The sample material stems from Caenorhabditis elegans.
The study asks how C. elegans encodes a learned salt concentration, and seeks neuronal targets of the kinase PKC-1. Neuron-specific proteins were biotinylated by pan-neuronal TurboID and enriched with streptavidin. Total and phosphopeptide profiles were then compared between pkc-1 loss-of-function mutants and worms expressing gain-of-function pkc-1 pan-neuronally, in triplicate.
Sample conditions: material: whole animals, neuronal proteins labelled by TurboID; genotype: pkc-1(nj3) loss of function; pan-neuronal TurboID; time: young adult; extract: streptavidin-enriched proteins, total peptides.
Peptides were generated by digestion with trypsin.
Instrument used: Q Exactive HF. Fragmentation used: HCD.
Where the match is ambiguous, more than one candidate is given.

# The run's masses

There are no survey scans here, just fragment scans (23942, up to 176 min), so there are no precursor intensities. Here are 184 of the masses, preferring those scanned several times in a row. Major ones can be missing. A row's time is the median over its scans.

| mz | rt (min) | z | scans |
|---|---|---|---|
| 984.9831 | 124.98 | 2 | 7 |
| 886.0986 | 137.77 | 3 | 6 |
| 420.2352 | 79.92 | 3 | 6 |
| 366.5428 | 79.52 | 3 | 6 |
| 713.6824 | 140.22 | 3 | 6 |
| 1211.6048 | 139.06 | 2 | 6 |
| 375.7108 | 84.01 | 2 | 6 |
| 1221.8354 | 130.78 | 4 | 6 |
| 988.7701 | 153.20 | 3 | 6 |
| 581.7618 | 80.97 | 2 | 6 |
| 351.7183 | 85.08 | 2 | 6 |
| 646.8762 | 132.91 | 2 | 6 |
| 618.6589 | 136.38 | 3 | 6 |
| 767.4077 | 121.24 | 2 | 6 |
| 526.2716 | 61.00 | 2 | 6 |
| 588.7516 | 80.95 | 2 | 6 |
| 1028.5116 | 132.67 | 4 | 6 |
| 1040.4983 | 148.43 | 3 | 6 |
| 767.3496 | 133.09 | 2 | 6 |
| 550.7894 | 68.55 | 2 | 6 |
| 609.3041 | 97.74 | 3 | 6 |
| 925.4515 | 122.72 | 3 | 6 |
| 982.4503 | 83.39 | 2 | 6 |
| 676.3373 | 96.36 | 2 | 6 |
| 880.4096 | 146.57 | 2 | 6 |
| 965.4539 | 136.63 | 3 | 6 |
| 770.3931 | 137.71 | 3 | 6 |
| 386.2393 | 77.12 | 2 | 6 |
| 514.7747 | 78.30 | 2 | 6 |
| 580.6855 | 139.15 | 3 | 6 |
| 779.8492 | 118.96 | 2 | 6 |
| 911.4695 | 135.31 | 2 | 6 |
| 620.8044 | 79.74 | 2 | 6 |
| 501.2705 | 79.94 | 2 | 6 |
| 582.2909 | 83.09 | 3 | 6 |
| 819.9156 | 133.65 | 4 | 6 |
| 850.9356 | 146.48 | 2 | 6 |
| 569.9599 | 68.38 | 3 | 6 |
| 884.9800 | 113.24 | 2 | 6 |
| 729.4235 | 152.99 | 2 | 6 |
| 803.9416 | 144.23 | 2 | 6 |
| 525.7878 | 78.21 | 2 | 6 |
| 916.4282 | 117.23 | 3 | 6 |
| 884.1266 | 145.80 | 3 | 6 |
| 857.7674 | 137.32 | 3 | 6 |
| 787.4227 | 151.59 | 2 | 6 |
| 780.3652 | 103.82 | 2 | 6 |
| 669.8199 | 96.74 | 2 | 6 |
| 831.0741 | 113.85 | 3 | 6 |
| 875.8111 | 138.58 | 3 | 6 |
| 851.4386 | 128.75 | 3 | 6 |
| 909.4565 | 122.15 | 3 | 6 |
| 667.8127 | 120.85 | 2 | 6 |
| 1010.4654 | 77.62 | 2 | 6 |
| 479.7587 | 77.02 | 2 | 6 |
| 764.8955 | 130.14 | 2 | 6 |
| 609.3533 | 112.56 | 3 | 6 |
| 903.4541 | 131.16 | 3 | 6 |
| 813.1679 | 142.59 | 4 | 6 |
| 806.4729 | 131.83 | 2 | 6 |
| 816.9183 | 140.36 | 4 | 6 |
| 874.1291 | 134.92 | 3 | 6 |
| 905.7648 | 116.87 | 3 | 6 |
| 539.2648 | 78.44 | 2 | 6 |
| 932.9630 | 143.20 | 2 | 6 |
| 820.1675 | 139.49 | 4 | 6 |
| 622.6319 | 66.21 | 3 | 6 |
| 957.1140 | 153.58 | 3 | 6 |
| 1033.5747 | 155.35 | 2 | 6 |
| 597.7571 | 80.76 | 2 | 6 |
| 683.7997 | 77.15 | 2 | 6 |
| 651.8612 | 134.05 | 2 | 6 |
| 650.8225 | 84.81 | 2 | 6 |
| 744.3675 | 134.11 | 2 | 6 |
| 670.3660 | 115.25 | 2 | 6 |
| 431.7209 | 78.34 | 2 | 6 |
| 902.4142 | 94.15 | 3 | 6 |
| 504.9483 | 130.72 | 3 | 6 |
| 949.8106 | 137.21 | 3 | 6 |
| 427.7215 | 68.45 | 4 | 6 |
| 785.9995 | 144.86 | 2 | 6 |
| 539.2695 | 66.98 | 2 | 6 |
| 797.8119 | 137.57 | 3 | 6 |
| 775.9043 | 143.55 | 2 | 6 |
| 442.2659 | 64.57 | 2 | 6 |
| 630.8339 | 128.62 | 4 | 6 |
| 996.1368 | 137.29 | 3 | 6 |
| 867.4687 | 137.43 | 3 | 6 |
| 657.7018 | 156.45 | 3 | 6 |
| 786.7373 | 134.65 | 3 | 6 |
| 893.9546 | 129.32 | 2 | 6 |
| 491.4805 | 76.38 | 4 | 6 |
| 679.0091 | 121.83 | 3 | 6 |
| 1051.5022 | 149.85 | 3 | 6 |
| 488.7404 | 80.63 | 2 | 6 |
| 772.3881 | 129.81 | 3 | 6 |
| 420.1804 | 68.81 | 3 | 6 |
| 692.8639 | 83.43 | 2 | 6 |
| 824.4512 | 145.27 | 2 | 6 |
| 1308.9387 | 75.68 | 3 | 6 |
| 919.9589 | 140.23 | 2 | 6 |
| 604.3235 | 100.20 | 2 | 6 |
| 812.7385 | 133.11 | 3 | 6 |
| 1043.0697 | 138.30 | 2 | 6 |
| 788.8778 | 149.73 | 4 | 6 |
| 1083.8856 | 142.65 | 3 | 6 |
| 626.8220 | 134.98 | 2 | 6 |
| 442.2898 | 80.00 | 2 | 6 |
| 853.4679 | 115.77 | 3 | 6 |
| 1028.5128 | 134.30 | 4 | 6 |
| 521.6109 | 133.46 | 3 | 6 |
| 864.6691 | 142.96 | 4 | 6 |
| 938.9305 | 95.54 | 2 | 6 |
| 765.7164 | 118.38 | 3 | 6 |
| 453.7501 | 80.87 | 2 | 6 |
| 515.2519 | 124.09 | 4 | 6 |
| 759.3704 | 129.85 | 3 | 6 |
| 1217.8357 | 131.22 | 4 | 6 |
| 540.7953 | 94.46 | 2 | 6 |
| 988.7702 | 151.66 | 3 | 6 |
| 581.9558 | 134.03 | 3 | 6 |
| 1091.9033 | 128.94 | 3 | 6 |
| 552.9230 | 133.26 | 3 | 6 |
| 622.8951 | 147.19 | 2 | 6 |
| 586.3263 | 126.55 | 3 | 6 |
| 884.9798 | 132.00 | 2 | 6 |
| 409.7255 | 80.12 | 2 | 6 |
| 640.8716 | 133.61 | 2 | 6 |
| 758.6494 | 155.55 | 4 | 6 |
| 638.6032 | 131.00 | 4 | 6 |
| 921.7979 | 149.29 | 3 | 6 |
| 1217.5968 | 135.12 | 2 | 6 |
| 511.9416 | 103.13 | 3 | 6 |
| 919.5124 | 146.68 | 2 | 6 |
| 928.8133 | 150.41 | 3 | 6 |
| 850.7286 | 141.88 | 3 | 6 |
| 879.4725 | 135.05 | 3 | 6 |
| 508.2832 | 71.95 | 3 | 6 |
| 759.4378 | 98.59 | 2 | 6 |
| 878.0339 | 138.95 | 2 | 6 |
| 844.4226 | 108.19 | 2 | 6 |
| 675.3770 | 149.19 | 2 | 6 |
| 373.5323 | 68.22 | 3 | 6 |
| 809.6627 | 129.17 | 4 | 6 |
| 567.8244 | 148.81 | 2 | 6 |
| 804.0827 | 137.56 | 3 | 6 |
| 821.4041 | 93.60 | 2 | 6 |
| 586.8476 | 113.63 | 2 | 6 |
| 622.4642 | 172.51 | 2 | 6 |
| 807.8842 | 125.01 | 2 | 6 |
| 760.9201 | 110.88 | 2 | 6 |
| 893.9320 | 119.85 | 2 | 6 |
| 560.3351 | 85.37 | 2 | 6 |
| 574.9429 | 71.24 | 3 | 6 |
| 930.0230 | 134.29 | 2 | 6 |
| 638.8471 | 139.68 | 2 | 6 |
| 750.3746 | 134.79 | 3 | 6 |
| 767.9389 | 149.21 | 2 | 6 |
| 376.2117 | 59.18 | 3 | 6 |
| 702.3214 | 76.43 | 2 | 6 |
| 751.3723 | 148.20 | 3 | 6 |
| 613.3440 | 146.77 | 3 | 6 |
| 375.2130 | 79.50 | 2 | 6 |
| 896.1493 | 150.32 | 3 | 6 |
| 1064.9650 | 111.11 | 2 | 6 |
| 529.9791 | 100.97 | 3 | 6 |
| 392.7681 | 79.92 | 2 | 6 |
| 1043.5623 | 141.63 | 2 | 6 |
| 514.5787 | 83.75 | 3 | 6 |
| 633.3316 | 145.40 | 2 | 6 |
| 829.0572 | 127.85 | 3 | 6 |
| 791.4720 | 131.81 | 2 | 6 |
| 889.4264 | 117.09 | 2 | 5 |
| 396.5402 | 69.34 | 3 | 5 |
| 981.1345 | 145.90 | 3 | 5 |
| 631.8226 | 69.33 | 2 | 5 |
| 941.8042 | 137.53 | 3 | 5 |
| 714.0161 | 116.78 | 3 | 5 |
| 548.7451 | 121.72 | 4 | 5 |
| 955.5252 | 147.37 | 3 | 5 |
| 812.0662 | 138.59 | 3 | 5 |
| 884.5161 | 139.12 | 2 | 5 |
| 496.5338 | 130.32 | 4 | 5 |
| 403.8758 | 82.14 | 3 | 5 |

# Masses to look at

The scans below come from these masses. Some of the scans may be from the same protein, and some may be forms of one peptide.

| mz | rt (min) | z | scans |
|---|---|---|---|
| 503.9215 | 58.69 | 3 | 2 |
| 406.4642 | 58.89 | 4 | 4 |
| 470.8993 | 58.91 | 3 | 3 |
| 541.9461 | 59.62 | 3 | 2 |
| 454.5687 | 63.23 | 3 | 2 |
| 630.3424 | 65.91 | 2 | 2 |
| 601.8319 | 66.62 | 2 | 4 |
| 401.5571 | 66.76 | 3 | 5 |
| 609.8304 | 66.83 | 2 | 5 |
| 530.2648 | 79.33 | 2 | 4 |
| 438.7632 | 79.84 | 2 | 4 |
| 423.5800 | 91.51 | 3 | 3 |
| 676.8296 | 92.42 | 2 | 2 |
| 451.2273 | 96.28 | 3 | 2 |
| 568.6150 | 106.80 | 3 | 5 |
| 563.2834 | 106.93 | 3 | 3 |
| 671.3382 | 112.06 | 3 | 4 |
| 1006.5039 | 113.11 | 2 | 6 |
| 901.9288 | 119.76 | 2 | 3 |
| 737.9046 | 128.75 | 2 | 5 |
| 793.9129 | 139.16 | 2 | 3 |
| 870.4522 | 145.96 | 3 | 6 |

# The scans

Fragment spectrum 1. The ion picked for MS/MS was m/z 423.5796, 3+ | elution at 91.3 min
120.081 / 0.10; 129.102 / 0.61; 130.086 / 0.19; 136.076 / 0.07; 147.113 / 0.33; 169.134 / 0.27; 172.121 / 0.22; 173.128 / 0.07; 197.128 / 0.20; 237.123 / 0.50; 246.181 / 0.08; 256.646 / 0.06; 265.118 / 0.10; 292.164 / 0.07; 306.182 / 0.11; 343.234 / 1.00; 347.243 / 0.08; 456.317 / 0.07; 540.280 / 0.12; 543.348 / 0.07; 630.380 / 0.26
Top hit: TYKFVSSLPVK - confident
Source protein: Propionyl-CoA carboxylase alpha chain, mitochondrial (pcca-1, Q19842)
Explained peaks: y3 at 343.234, y1-H2O at 129.102, a2 at 237.123, y1 at 147.113, int PV-CO at 169.134, y6 at 630.380, y3++ at 172.121, int PV at 197.128, y1-NH3 at 130.086, b4 at 540.280, Imm-F at 120.081, b2 at 265.118, y2 at 246.181, y4 at 456.317, Imm-Y at 136.076, int YK at 292.164, y5 at 543.348

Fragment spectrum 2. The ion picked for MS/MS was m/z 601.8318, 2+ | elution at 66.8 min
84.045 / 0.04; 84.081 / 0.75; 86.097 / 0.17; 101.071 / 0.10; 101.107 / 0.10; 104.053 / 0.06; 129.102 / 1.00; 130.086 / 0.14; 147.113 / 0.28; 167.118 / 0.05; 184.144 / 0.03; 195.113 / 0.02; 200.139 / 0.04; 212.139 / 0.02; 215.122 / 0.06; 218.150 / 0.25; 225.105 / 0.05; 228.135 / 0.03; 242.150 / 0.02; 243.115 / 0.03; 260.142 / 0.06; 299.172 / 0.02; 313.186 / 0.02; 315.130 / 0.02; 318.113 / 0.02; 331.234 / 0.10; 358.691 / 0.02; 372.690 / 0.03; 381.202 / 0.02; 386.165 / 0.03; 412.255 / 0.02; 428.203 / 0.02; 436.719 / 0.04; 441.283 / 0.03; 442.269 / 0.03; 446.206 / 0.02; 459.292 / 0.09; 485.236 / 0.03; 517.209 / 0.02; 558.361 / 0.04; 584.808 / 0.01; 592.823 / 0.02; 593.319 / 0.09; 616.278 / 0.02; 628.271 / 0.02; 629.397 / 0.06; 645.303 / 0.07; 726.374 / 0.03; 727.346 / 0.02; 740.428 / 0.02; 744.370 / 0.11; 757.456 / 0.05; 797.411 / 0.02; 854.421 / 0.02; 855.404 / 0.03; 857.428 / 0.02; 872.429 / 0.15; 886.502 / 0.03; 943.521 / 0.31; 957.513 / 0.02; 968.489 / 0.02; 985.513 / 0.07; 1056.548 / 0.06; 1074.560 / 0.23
Top hit: KMGEQAVQLAK - confident
Source protein: Propionyl-CoA carboxylase alpha chain, mitochondrial (pcca-1, Q19842)
Explained peaks: y1-H2O at 129.102, Imm-K-NH3 at 84.081, y9 at 943.521, y1 at 147.113, y2 at 218.150, y10 at 1074.560, Imm-L/I at 86.097, b8 at 872.429, y1-NH3 at 130.086, b7 at 744.370, a1 at 101.107, y3 at 331.234, Imm-Q at 101.071, y4 at 459.292, parent-NH3++ at 593.319, b9 at 985.513, b6 at 645.303, b2 at 260.142, y6 at 629.397, b10 at 1056.548, Imm-M at 104.053, y7 at 757.456, b8++ at 436.719, y2-H2O at 200.139, Imm-E-H2O at 84.045, y5 at 558.361, b7++ at 372.690, int GEQA at 386.165, y4-NH3 at 442.269, int VQ at 228.135, b8-NH3 at 855.404, b2-NH3 at 243.115, y4-H2O at 441.283, y8 at 886.502, int QLA at 313.186, y7-NH3 at 740.428, int QAV at 299.172, int AVQL at 412.255, b7-NH3 at 727.346, b4 at 446.206, int GEQ at 315.130, b8-H2O at 854.421, b6-NH3 at 628.271, int MGE at 318.113, int QL at 242.150, a9 at 957.513, parent-H2O++ at 592.823, b9-NH3 at 968.489

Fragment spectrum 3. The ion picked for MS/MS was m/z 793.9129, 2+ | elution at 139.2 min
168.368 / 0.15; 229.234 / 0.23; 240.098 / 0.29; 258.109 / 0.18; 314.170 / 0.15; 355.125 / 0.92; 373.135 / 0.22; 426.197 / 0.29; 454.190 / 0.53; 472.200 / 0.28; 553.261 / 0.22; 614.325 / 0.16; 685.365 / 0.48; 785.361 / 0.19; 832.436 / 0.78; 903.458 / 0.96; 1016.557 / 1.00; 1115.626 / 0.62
Top hit: EQDVVIAFASALN(-nh3)AR - leaning
Source protein: Propionyl-CoA carboxylase alpha chain, mitochondrial (pcca-1, Q19842), if the peptide is right
Explained peaks: y10 at 1016.557, y9 at 903.458, b3-H2O at 355.125, y8 at 832.436, y11 at 1115.626, b4-H2O at 454.190, y7 at 685.365, b2-H2O at 240.098, b4 at 472.200, b3 at 373.135, b5-H2O at 553.261, b2 at 258.109, y6 at 614.325, int DVV at 314.170

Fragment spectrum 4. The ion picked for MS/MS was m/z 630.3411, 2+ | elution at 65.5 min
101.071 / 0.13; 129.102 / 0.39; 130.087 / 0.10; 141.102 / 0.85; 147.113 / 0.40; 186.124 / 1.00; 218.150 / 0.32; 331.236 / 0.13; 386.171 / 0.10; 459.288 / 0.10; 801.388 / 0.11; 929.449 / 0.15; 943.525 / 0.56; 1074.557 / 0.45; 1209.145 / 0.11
Compared with scan 2, this peptide measures about 57.02 Da heavier. Recurring here: scan 2's y1, y2, y3, y4, y9 and y10. Shifted by that mass: that scan's b7 to 801.388, b8 to 929.449.
Top hit: (cam)-KMGEQAVQLAK - leaning; else K(cam)MGEQAVQLAK - doubtful
Source protein: Propionyl-CoA carboxylase alpha chain, mitochondrial (pcca-1, Q19842)
Explained peaks under the best match: b1 at 186.124, y9 at 943.525, y10 at 1074.557, y1 at 147.113, y1-H2O at 129.102, y2 at 218.150, b8 at 929.449, Imm-Q at 101.071, y3 at 331.236, b7 at 801.388, y4 at 459.288, y1-NH3 at 130.087

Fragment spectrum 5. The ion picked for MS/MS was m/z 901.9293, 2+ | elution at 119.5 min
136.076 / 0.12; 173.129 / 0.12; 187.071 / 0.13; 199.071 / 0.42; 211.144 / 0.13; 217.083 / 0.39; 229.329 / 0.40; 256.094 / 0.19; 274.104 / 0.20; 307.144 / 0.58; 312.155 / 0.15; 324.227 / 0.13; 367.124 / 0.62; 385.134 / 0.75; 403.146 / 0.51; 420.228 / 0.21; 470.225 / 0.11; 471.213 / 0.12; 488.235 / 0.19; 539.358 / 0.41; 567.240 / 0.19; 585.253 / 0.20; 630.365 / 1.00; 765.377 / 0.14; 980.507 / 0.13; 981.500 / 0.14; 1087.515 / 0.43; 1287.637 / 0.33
Top hit: no reliable match

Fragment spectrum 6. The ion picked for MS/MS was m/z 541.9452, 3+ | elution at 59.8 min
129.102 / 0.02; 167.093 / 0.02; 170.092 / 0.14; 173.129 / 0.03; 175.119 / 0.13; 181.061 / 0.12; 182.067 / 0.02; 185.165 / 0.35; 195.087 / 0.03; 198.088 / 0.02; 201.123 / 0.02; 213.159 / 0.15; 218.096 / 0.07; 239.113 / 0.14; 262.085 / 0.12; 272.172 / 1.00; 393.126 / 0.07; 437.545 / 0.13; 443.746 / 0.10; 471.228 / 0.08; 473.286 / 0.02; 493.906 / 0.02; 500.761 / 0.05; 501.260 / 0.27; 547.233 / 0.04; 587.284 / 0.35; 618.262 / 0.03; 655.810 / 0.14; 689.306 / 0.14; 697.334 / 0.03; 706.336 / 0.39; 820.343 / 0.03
Top hit: LVTHGDN(deam)REQALNR - fairly confident
Source protein: Propionyl-CoA carboxylase alpha chain, mitochondrial (pcca-1, Q19842)
Explained peaks: y12++ at 706.336, a2 at 185.165, y10++ at 587.284, y8++ at 501.260, b2 at 213.159, int TH at 239.113, y11++ at 655.810, y11+++ at 437.545, y1 at 175.119, y7++ at 443.746, y12+++ at 471.228, int HG at 195.087, y12-H2O++ at 697.334, int VT-CO at 173.129, int HG-CO at 167.093, y4 at 473.286, int VT at 201.123

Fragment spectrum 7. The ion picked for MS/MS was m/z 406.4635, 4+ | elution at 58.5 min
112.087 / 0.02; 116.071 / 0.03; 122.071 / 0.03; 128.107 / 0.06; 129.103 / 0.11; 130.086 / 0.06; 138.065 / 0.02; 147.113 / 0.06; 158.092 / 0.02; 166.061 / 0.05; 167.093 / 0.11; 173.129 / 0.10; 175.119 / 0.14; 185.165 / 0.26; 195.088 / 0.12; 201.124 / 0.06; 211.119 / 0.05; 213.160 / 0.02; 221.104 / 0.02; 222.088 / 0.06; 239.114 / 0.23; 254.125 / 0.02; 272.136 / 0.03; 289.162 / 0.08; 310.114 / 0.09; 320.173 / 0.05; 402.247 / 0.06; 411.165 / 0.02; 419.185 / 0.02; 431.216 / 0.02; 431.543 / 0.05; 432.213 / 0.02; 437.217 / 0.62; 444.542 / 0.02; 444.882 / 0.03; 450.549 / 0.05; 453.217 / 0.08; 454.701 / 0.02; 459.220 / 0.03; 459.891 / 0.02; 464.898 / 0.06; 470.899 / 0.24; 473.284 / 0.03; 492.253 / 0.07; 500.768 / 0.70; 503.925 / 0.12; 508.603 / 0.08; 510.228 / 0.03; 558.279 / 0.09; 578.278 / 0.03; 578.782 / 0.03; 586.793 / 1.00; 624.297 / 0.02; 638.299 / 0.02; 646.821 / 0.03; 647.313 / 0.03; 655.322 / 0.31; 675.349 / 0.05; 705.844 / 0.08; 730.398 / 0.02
Against scan 6, this peptide measures about 0.99 Da lighter. Recurring here: scan 6's b2, y1 and y4. Shifted by that mass, divided by the ion's charge: scan 6's y8++ to 500.768, y10++ to 586.793, y11++ to 655.322, y11+++ to 437.217, y12++ to 705.844.
Top hit: LVTHGDNREQALNR - confident
Source protein: Propionyl-CoA carboxylase alpha chain, mitochondrial (pcca-1, Q19842)
Explained peaks: y10++ at 586.793, y8++ at 500.768, y11+++ at 437.217, y11++ at 655.322, a2 at 185.165, y12+++ at 470.899, int TH at 239.114, y1 at 175.119, int HG at 195.088, y13+++ at 503.925, int HG-CO at 167.093, int VT-CO at 173.129, int HGD at 310.114, y9++ at 558.279, y12++ at 705.844, y2 at 289.162, y8-NH3++ at 492.253, y3 at 402.247, int VT at 201.124, int TH-CO at 211.119, y2-NH3 at 272.136, y4 at 473.284, y10-NH3++ 13C at 578.782, y10-NH3++ at 578.278, int THGD at 411.165, b2 at 213.160, Imm-R-NH3 at 112.087, y1-NH3 at 158.092, int TH-H2O at 221.104

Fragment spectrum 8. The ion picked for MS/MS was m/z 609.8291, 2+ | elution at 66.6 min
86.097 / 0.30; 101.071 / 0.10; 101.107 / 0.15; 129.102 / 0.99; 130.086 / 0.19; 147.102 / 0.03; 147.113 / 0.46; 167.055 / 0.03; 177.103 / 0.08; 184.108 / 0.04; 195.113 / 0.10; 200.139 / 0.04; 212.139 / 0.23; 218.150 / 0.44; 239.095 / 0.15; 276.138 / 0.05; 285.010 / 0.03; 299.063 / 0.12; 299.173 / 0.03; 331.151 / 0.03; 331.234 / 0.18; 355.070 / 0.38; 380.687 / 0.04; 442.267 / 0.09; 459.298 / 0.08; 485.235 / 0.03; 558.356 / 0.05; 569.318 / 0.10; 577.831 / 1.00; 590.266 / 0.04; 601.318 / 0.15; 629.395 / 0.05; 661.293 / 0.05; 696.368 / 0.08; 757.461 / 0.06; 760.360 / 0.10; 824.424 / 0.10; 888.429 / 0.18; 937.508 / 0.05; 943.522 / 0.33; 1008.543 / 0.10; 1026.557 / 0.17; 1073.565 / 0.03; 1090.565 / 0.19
Against scan 2, the neutral mass is about 15.99 Da heavier. Shared peaks include scan 2's y1, y2, y3, y4, y5, y6, y7 and y9. Shifted by that mass, divided by the ion's charge: scan 2's b2 to 276.138, b6 to 661.293, b7 to 760.360, b7++ to 380.687, b8 to 888.429.
Top hit: KM(ox)GEQAVQLAK - confident
Source protein: Propionyl-CoA carboxylase alpha chain, mitochondrial (pcca-1, Q19842)
Explained peaks: parent-CH4SO++ at 577.831, y1-H2O at 129.102, y1 at 147.113, y2 at 218.150, y9 at 943.522, Imm-L/I at 86.097, b2-CH4SO at 212.139, y1-NH3 at 130.086, y10 at 1090.565, y3 at 331.234, b8 at 888.429, y10-CH4SO at 1026.557, parent-NH3++ at 601.318, a1 at 101.107, Imm-Q at 101.071, b10-CH4SO at 1008.543, b8-CH4SO at 824.424, b7 at 760.360, y4-NH3 at 442.267, b7-CH4SO at 696.368, y4 at 459.298, y7 at 757.461, y6 at 629.395, y5 at 558.356, b6 at 661.293, b2 at 276.138, b9-CH4SO at 937.508, b5 at 590.266, y2-H2O at 200.139, b7++ at 380.687, int QAV at 299.173, b6++ at 331.151

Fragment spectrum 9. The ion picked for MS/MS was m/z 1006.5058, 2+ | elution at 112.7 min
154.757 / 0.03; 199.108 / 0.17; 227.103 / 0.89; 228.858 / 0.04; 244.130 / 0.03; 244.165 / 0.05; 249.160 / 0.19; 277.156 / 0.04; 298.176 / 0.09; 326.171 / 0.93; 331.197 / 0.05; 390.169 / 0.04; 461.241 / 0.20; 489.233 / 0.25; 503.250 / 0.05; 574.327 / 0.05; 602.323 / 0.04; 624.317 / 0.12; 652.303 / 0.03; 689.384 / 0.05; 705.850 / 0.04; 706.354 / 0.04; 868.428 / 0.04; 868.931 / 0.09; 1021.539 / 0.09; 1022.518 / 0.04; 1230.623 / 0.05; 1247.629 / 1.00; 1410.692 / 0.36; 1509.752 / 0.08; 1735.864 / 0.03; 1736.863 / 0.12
Top hit: YLPEVYPEGFQGTSLSPK - fairly confident
Source protein: Propionyl-CoA carboxylase alpha chain, mitochondrial (pcca-1, Q19842)
Explained peaks: y12 at 1247.629, int PEV at 326.171, int PE at 227.103, y13 at 1410.692, int PEVY at 489.233, a2 at 249.160, int PE-CO at 199.108, y12++ at 624.317, y10 at 1021.539, int LSP at 298.176, y14 at 1509.752, y2 at 244.165, y3 at 331.197, y7 at 689.384, b4 at 503.250, a5 at 574.327, b2 at 277.156, y13++ 13C at 706.354, y16++ at 868.428, int YPE at 390.169, b5 at 602.323, y13++ at 705.850, y16 at 1735.864

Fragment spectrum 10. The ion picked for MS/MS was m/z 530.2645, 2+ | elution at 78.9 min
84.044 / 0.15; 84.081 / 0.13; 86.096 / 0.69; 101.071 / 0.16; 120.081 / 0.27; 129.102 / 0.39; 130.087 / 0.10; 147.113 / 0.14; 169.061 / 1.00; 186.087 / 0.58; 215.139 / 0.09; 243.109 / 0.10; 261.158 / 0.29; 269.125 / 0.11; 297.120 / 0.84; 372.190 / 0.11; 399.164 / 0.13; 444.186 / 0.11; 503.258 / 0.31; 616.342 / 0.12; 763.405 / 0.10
Top hit: ANQ(-nh3)FLNQNK - tentative; else AN(-nh3)QFLNQNK - doubtful
Source protein: Propionyl-CoA carboxylase alpha chain, mitochondrial (pcca-1, Q19842), if the peptide is right
Explained peaks under the best match: b2-NH3 at 169.061, b3 at 297.120, Imm-L/I at 86.096, b2 at 186.087, y1-H2O at 129.102, y4 at 503.258, y2 at 261.158, Imm-F at 120.081, Imm-Q at 101.071, Imm-Q-NH3 at 84.044, y1 at 147.113, Imm-K-NH3 at 84.081, y5 at 616.342, a3 at 269.125, b4 at 444.186, y3-NH3 at 372.190, y1-NH3 at 130.087, int NQ at 243.109, y6 at 763.405

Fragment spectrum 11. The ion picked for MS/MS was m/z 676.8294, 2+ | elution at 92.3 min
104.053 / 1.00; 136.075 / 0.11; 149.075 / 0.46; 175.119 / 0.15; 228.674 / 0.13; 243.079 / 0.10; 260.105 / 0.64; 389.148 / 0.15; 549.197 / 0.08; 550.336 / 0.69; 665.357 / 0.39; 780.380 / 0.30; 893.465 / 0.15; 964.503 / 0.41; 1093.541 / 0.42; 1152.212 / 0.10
Top hit: MQEALDN(deam)YVIR - confident
Source protein: Propionyl-CoA carboxylase alpha chain, mitochondrial (pcca-1, Q19842)
Explained peaks: Imm-M at 104.053, y4 at 550.336, b2 at 260.105, y9 at 1093.541, y8 at 964.503, y5 at 665.357, y6 at 780.380, b3 at 389.148, y1 at 175.119, y7 at 893.465, Imm-Y at 136.075, b2-NH3 at 243.079

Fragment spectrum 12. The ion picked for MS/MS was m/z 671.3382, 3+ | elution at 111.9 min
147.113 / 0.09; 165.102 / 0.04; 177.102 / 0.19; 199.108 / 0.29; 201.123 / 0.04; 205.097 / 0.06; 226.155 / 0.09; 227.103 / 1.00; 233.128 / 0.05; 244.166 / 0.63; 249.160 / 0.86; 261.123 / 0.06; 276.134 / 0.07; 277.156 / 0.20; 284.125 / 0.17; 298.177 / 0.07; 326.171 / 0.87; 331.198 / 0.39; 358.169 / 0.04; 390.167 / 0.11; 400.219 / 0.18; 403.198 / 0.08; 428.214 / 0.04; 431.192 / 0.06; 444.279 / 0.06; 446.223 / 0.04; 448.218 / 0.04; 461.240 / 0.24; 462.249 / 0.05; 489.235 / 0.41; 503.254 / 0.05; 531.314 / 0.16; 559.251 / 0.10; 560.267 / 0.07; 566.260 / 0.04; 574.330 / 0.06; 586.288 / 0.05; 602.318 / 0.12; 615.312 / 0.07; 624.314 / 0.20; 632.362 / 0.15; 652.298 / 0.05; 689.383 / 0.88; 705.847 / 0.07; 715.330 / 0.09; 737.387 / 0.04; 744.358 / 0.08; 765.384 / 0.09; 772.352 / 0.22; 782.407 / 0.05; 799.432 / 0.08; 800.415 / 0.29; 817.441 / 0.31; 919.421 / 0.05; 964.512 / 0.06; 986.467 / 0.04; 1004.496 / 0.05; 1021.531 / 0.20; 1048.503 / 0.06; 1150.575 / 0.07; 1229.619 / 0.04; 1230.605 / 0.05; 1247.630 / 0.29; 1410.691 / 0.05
The same neutral mass as scan 9, at another charge. Shared peaks include that scan's y2, y3, y7, y10, y12, y12++, y13 and y13++.
Top hit: YLPEVYPEGFQGTSLSPK - confident
Source protein: Propionyl-CoA carboxylase alpha chain, mitochondrial (pcca-1, Q19842)
Explained peaks: int PE at 227.103, y7 at 689.383, int PEV at 326.171, a2 at 249.160, y2 at 244.166, int PEVY at 489.235, y3 at 331.198, y8 at 817.441, int PE-CO at 199.108, y12 at 1247.630, y8-NH3 at 800.415, y10 at 1021.531, y12++ at 624.314, b2 at 277.156, int GF-CO at 177.102, y8-H2O++ at 400.219, int PEG at 284.125, y5 at 531.314, y6 at 632.362, b5 at 602.318, int YPE at 390.167, int PEGFQ at 559.251, y1 at 147.113, y2-H2O at 226.155, int PEVYPE at 715.330, b6 at 765.384, y8-H2O at 799.432, int FQ at 276.134, y11 at 1150.575, y12-H2O++ at 615.312, int LSP at 298.177, y13++ at 705.847, int YP at 261.123, int PEGF at 431.192, y4 at 444.279, y9 at 964.512, int GF at 205.097, b9 at 1048.503, y12-NH3 at 1230.605, y10-NH3 at 1004.496, b4 at 503.254, y13 at 1410.691, int YP-CO at 233.128, int PEVYP at 586.288, int SL at 201.123, a6 at 737.387, y12-H2O at 1229.619

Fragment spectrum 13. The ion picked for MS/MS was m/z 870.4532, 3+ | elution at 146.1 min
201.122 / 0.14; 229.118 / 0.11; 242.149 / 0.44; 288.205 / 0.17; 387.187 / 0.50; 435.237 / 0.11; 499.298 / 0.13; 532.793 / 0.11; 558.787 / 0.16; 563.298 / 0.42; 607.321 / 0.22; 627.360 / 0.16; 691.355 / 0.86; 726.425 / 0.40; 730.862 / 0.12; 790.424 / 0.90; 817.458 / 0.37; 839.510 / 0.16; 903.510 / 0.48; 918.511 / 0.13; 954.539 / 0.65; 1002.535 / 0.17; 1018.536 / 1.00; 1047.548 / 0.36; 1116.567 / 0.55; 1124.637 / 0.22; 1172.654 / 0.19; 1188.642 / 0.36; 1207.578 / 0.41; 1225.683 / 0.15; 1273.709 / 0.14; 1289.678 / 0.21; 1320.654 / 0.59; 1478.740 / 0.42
Top hit: LQVEHPITEC(cam)ITGIDIVQQM(ox)LR - confident
Source protein: Propionyl-CoA carboxylase alpha chain, mitochondrial (pcca-1, Q19842)
Explained peaks: y8 at 1018.536, y6 at 790.424, y5 at 691.355, y8-CH4SO at 954.539, b11 at 1320.654, int TGID at 387.187, y7 at 903.510, b2 at 242.149, b13 at 1478.740, y4 at 563.298, b10 at 1207.578, y6-CH4SO at 726.425, b7 at 817.458, b9 at 1047.548, y10 at 1188.642, b5 at 607.321, y10-CH4SO at 1124.637, y11 at 1289.678, y2 at 288.205, y5-CH4SO at 627.360, y7-CH4SO at 839.510, y11-CH4SO at 1225.683, int VE-CO at 201.122, b8 at 918.511, y4-CH4SO at 499.298, b13-H2O++ at 730.862, y3 at 435.237, int VE at 229.118

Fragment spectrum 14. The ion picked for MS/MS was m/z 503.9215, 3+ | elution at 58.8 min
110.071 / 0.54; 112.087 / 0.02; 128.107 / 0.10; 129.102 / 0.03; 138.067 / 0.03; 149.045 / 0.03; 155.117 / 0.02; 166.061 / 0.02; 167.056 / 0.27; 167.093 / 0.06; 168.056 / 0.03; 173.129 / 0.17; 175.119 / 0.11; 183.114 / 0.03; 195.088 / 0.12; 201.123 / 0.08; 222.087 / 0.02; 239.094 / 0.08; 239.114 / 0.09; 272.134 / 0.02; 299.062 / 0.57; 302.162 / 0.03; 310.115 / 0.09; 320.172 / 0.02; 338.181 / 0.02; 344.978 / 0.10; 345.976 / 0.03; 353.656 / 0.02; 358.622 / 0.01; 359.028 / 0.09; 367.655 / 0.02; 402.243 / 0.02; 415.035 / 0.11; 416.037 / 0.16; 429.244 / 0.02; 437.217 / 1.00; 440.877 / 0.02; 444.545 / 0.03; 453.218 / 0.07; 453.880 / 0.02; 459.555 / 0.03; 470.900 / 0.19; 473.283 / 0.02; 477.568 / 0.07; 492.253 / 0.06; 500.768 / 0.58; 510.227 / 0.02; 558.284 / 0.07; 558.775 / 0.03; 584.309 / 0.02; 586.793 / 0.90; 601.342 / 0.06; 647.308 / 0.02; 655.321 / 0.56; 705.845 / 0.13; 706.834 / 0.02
Against scan 7, the neutral mass is about 113.08 Da lighter. The peaks in common include scan 7's y4, y8++, y9++, y10++, y11++, y11+++, y12++ and y12+++.
Top hit: VTHGDNREQALNR - confident
Source protein: Propionyl-CoA carboxylase alpha chain, mitochondrial (pcca-1, Q19842)
Explained peaks: y11+++ at 437.217, y10++ at 586.793, y8++ at 500.768, y11++ at 655.321, Imm-H at 110.071, y12+++ at 470.900, a2 at 173.129, y12++ at 705.845, int HG at 195.088, y1 at 175.119, int HGD at 310.115, int TH at 239.114, b2 at 201.123, y9++ at 558.284, int HG-CO at 167.093, y5 at 601.342, y8-NH3++ at 492.253, b2-H2O at 183.114, y4 at 473.283, Imm-R-NH3 at 112.087, b3 at 338.181, b5 at 510.227, y5-NH3 at 584.309, b3-H2O at 320.172, y3 at 402.243, y2-NH3 at 272.134

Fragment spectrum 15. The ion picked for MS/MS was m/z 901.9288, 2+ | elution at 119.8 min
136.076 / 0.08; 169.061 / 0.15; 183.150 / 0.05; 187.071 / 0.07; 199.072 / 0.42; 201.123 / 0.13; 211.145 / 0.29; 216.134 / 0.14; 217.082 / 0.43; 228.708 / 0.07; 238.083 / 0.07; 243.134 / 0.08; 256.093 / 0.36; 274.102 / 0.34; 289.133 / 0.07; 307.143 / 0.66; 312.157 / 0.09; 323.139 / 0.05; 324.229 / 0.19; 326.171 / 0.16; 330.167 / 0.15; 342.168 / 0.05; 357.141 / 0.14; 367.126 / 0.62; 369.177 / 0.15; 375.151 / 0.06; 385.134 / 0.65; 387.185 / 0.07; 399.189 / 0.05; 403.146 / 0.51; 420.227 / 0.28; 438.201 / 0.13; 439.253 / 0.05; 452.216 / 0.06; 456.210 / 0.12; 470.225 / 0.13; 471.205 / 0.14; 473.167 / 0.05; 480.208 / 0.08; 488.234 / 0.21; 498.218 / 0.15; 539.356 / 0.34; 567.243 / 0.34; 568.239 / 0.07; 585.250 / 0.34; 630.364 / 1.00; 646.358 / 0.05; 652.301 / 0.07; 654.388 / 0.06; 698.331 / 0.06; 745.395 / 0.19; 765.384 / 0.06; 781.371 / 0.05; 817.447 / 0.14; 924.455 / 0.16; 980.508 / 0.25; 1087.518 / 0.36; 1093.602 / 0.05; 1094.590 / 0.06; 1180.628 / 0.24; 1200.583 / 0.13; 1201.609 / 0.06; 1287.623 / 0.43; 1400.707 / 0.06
Top hit: unassigned

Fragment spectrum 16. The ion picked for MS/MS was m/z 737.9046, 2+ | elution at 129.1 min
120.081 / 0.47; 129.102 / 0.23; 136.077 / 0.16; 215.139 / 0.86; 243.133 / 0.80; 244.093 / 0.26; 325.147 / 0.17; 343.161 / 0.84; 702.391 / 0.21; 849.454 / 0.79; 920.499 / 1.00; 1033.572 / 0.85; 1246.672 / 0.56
Top hit: QDVVIAFASALNAR - fairly confident
Source protein: Propionyl-CoA carboxylase alpha chain, mitochondrial (pcca-1, Q19842)
Explained peaks: y9 at 920.499, y10 at 1033.572, b3 at 343.161, y8 at 849.454, Imm-F at 120.081, b2 at 244.093, y7 at 702.391, b3-H2O at 325.147

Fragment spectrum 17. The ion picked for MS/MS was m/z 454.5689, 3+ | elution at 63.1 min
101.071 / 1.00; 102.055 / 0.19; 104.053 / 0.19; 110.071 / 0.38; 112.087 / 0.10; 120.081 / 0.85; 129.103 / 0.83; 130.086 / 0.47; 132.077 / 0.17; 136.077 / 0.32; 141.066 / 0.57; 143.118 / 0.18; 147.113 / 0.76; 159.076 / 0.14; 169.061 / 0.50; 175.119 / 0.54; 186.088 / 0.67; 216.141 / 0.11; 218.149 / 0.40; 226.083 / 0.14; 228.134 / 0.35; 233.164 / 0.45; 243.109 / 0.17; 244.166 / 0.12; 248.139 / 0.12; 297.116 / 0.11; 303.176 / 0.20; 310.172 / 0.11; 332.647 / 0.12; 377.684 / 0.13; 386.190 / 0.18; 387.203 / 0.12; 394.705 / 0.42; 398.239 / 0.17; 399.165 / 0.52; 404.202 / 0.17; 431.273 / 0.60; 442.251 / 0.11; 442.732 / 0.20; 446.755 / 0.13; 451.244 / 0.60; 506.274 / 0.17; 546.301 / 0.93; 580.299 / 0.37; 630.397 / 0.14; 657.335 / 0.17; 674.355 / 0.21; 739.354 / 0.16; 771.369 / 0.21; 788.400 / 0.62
Top hit: ANQFLNQN(deam)KQR - confident
Source protein: Propionyl-CoA carboxylase alpha chain, mitochondrial (pcca-1, Q19842)
Explained peaks: Imm-Q at 101.071, y4 at 546.301, Imm-F at 120.081, b2 at 186.088, y6 at 788.400, y7++ at 451.244, y3 at 431.273, y1 at 175.119, b2-NH3 at 169.061, y6++ at 394.705, y9-NH3++ at 580.299, int LN at 228.134, y5 at 674.355, y6-NH3 at 771.369, y7-NH3++ at 442.732, y2 at 303.176, y6-NH3++ at 386.190, int NQ at 243.109, y5-NH3 at 657.335, b3-NH3 at 297.116, y3++ at 216.141, Imm-R-NH3 at 112.087

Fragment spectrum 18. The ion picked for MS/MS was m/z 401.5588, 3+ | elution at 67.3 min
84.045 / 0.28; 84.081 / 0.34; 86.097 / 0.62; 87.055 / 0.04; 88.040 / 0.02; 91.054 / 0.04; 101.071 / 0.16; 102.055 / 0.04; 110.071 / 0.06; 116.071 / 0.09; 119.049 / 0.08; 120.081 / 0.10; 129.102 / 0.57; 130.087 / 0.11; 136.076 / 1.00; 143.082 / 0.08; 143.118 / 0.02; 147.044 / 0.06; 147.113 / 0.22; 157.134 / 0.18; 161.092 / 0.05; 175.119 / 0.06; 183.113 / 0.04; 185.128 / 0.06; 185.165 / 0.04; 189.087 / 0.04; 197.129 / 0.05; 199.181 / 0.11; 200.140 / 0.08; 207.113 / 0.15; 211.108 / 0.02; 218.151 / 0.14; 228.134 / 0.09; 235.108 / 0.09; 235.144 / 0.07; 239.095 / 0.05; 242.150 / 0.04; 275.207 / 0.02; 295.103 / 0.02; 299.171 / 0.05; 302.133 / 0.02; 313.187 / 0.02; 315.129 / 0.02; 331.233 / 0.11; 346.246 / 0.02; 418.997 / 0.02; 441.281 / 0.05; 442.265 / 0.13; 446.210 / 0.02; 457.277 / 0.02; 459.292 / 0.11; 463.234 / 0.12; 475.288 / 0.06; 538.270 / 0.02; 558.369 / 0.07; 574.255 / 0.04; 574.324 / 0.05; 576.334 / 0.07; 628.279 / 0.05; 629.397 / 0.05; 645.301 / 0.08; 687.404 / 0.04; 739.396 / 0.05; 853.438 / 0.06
The same neutral mass as scan 2, in a different charge state. The peaks in common include scan 2's b4, b6, y1, y2, y3, y4, y5 and y6.
Top hit: KMGEQAVQLAK - confident
Source protein: Propionyl-CoA carboxylase alpha chain, mitochondrial (pcca-1, Q19842)
Explained peaks: Imm-L/I at 86.097, y1-H2O at 129.102, Imm-K-NH3 at 84.081, Imm-E-H2O at 84.045, y1 at 147.113, Imm-Q at 101.071, y2 at 218.151, y4-NH3 at 442.265, y4 at 459.292, y3 at 331.233, y1-NH3 at 130.087, y2-H2O at 200.140, b6 at 645.301, y5 at 558.369, int QAV at 299.171, y6 at 629.397, y4-H2O at 441.281, b6-NH3 at 628.279, Imm-E at 102.055, int GEQ at 315.129, int QLA at 313.187, b4 at 446.210
Further peaks fit a co-eluting peptide: YALNYTEAKK [z=3] - b2 at 235.108, y2 at 275.207, y3 at 346.246, y4 at 475.288, y5 at 576.334, y6 at 739.396, y7 at 853.438

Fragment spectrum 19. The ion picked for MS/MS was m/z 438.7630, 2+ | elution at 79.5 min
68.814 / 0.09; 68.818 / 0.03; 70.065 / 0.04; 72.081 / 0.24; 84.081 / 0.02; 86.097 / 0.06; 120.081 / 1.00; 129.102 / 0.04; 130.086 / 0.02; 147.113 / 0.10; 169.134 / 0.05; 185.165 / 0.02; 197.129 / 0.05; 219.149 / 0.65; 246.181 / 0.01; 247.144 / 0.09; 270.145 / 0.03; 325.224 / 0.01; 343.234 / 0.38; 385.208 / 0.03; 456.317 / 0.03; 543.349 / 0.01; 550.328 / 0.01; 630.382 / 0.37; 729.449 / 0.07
Compared with scan 1, this peptide measures about 392.21 Da lighter. The peaks in common include scan 1's y1, y2, y3, y4, y5 and y6.
Top hit: FVSSLPVK - confident
Source protein: Propionyl-CoA carboxylase alpha chain, mitochondrial (pcca-1, Q19842)
Explained peaks: Imm-F at 120.081, a2 at 219.149, y3 at 343.234, y6 at 630.382, Imm-V at 72.081, y1 at 147.113, b2 at 247.144, y7 at 729.449, Imm-L/I at 86.097, int PV-CO at 169.134, int PV at 197.129, Imm-P at 70.065, y1-H2O at 129.102, y4 at 456.317, int SSLP at 385.208, Imm-K-NH3 at 84.081, y1-NH3 at 130.086, y2 at 246.181, y3-H2O at 325.224, y5 at 543.349

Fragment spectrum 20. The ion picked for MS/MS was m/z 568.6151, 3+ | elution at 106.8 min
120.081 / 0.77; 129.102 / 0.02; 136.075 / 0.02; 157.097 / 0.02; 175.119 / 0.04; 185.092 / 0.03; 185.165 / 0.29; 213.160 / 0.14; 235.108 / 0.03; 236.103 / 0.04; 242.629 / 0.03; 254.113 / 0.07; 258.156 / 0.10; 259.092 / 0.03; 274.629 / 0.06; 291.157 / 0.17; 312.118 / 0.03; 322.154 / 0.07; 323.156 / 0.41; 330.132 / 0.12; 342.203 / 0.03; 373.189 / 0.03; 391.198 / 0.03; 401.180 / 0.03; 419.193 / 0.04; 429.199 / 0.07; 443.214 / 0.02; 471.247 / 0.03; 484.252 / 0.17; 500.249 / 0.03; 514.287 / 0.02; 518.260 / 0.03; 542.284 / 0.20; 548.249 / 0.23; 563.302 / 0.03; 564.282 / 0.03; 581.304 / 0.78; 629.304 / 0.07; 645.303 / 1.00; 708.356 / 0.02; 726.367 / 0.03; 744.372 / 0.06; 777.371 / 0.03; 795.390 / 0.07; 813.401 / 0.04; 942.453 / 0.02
Top hit: VIEEAPSSFVPPEM(ox)R - confident
Source protein: Propionyl-CoA carboxylase alpha chain, mitochondrial (pcca-1, Q19842)
Explained peaks: y5 at 645.303, y5-CH4SO at 581.304, Imm-F at 120.081, y5++ at 323.156, a2 at 185.165, y4 at 548.249, b5 at 542.284, y4-CH4SO at 484.252, y5-CH4SO++ at 291.157, b2 at 213.160, int EEA at 330.132, y2-CH4SO at 258.156, b8-H2O at 795.390, y2 at 322.154, y6 at 744.372, y4++ at 274.629, int PSSF at 419.193, b8 at 813.401, y1 at 175.119, b3 at 342.203, b4 at 471.247, int EE at 259.092, int PS at 185.092, int SF at 235.108, int PSSFV at 518.260, y4-CH4SO++ at 242.629, int EEA-H2O at 312.118, b7 at 726.367, int IEEA at 443.214, a5 at 514.287, b7-H2O at 708.356, b9-H2O at 942.453, int PS-CO at 157.097

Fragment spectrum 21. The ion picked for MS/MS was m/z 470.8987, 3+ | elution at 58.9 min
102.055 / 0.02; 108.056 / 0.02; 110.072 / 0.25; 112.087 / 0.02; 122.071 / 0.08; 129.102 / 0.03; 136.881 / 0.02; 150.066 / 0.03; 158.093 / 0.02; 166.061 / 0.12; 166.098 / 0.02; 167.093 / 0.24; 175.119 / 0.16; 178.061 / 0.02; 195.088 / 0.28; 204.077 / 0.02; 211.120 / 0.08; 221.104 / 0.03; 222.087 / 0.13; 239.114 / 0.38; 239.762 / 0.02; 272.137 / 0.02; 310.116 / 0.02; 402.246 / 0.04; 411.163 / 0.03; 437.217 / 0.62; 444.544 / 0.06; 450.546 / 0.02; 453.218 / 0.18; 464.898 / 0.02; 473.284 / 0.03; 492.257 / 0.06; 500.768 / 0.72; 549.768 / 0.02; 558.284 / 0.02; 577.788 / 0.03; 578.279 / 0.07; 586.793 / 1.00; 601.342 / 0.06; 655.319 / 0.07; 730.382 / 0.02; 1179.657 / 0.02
Relative to scan 14, the neutral mass is about 99.07 Da lighter. The peaks in common include that scan's y3, y4, y5, y8++, y9++, y10++, y11++ and y11+++. Moved by the same mass: scan 14's b3 to 239.114 (b2 here), b5 to 411.163 (b4 here).
Top hit: THGDNREQALNR - confident
Source protein: Propionyl-CoA carboxylase alpha chain, mitochondrial (pcca-1, Q19842)
Explained peaks: y10++ at 586.793, y8++ at 500.768, y11+++ at 437.217, b2 at 239.114, int HG at 195.088, Imm-H at 110.072, int HG-CO at 167.093, y1 at 175.119, a2 at 211.120, y10-NH3++ at 578.279, y11++ at 655.319, y5 at 601.342, y8-NH3++ at 492.257, y3 at 402.246, b2-H2O at 221.104, y10-H2O++ at 577.788, b4 at 411.163, y4 at 473.284, y6 at 730.382, y2-NH3 at 272.137, int HGD at 310.116, y9-NH3++ at 549.768, y9++ at 558.284, Imm-E at 102.055, y1-NH3 at 158.093, parent-H2O+++ at 464.898, Imm-R-NH3 at 112.087

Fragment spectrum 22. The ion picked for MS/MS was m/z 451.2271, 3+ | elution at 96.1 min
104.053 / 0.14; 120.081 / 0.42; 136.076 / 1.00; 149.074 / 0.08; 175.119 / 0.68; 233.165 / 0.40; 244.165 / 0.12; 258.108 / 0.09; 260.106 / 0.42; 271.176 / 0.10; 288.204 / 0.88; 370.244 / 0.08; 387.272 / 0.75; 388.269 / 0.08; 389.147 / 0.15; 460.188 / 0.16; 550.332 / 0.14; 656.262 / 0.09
Against scan 11, this peptide measures about 0.98 Da lighter. Recurring here: scan 11's b2, b3, y1 and y4.
Top hit: MQEALDNYVIR - confident
Source protein: Propionyl-CoA carboxylase alpha chain, mitochondrial (pcca-1, Q19842)
Explained peaks: Imm-Y at 136.076, y2 at 288.204, y3 at 387.272, y1 at 175.119, b2 at 260.106, b4 at 460.188, b3 at 389.147, Imm-M at 104.053, y4 at 550.332, y2-NH3 at 271.176, int QE at 258.108, y3-NH3 at 370.244

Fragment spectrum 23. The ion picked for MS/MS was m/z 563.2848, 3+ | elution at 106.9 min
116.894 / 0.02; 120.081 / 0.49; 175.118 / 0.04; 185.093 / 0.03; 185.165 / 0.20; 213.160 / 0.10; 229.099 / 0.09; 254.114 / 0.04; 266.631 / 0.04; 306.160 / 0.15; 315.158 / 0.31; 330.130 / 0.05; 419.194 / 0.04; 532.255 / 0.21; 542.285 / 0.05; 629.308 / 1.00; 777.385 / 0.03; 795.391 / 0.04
Relative to scan 20, the neutral mass is about 15.99 Da lighter. Recurring here: scan 20's b2, b5 and y1. Moved by the same mass, divided by the ion's charge: scan 20's y2 to 306.160, y4 to 532.255, y4++ to 266.631, y5 to 629.308, y5++ to 315.158.
Top hit: VIEEAPSSFVPPEMR - fairly confident
Source protein: Propionyl-CoA carboxylase alpha chain, mitochondrial (pcca-1, Q19842)
Explained peaks: y5 at 629.308, Imm-F at 120.081, y5++ at 315.158, y4 at 532.255, a2 at 185.165, y2 at 306.160, b2 at 213.160, int EEA at 330.130, b5 at 542.285, y4++ at 266.631, int PSSF at 419.194, y1 at 175.118, b8-H2O at 795.391, int PS at 185.093

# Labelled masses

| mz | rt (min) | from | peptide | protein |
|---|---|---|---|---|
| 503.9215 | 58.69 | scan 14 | VTHGDNREQALNR | pcca-1 |
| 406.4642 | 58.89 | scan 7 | LVTHGDNREQALNR | pcca-1 |
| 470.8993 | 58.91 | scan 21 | THGDNREQALNR | pcca-1 |
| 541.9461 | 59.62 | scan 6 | LVTHGDN(deam)REQALNR | pcca-1 |
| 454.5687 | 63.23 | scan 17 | ANQFLNQN(deam)KQR | pcca-1 |
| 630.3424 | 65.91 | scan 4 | (cam)-KMGEQAVQLAK (site uncertain) | pcca-1 |
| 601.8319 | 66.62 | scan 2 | KMGEQAVQLAK | pcca-1 |
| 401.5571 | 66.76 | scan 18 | KMGEQAVQLAK | pcca-1 |
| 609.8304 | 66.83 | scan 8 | KM(ox)GEQAVQLAK | pcca-1 |
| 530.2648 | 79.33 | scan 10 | ANQ(-nh3)FLNQNK (uncertain) | pcca-1, if the peptide is right |
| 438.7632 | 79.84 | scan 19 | FVSSLPVK | pcca-1 |
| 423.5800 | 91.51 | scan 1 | TYKFVSSLPVK | pcca-1 |
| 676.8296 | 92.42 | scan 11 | MQEALDN(deam)YVIR | pcca-1 |
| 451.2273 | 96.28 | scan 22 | MQEALDNYVIR | pcca-1 |
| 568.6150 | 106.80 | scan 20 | VIEEAPSSFVPPEM(ox)R | pcca-1 |
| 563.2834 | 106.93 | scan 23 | VIEEAPSSFVPPEMR | pcca-1 |
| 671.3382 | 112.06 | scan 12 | YLPEVYPEGFQGTSLSPK | pcca-1 |
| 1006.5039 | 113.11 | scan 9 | YLPEVYPEGFQGTSLSPK | pcca-1 |
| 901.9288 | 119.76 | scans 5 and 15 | unassigned | - |
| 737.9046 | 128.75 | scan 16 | QDVVIAFASALNAR | pcca-1 |
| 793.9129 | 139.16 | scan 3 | EQDVVIAFASALN(-nh3)AR (uncertain) | pcca-1, if the peptide is right |
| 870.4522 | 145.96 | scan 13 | LQVEHPITEC(cam)ITGIDIVQQM(ox)LR | pcca-1 |

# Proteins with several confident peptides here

- Scans 1, 2, 4, 6, 7, 8, 9, 11, 12, 13, 14, 16, 17, 18, 19, 20, 21, 22 and 23: 12 peptides of Propionyl-CoA carboxylase alpha chain, mitochondrial (pcca-1, Q19842). These scans cover residues 285-299, 301-311, 340-361, 438-462, 489-506, 508-521, 526-536 and 546-556 of its 724 residues. Scans 3 and 10 may belong here too.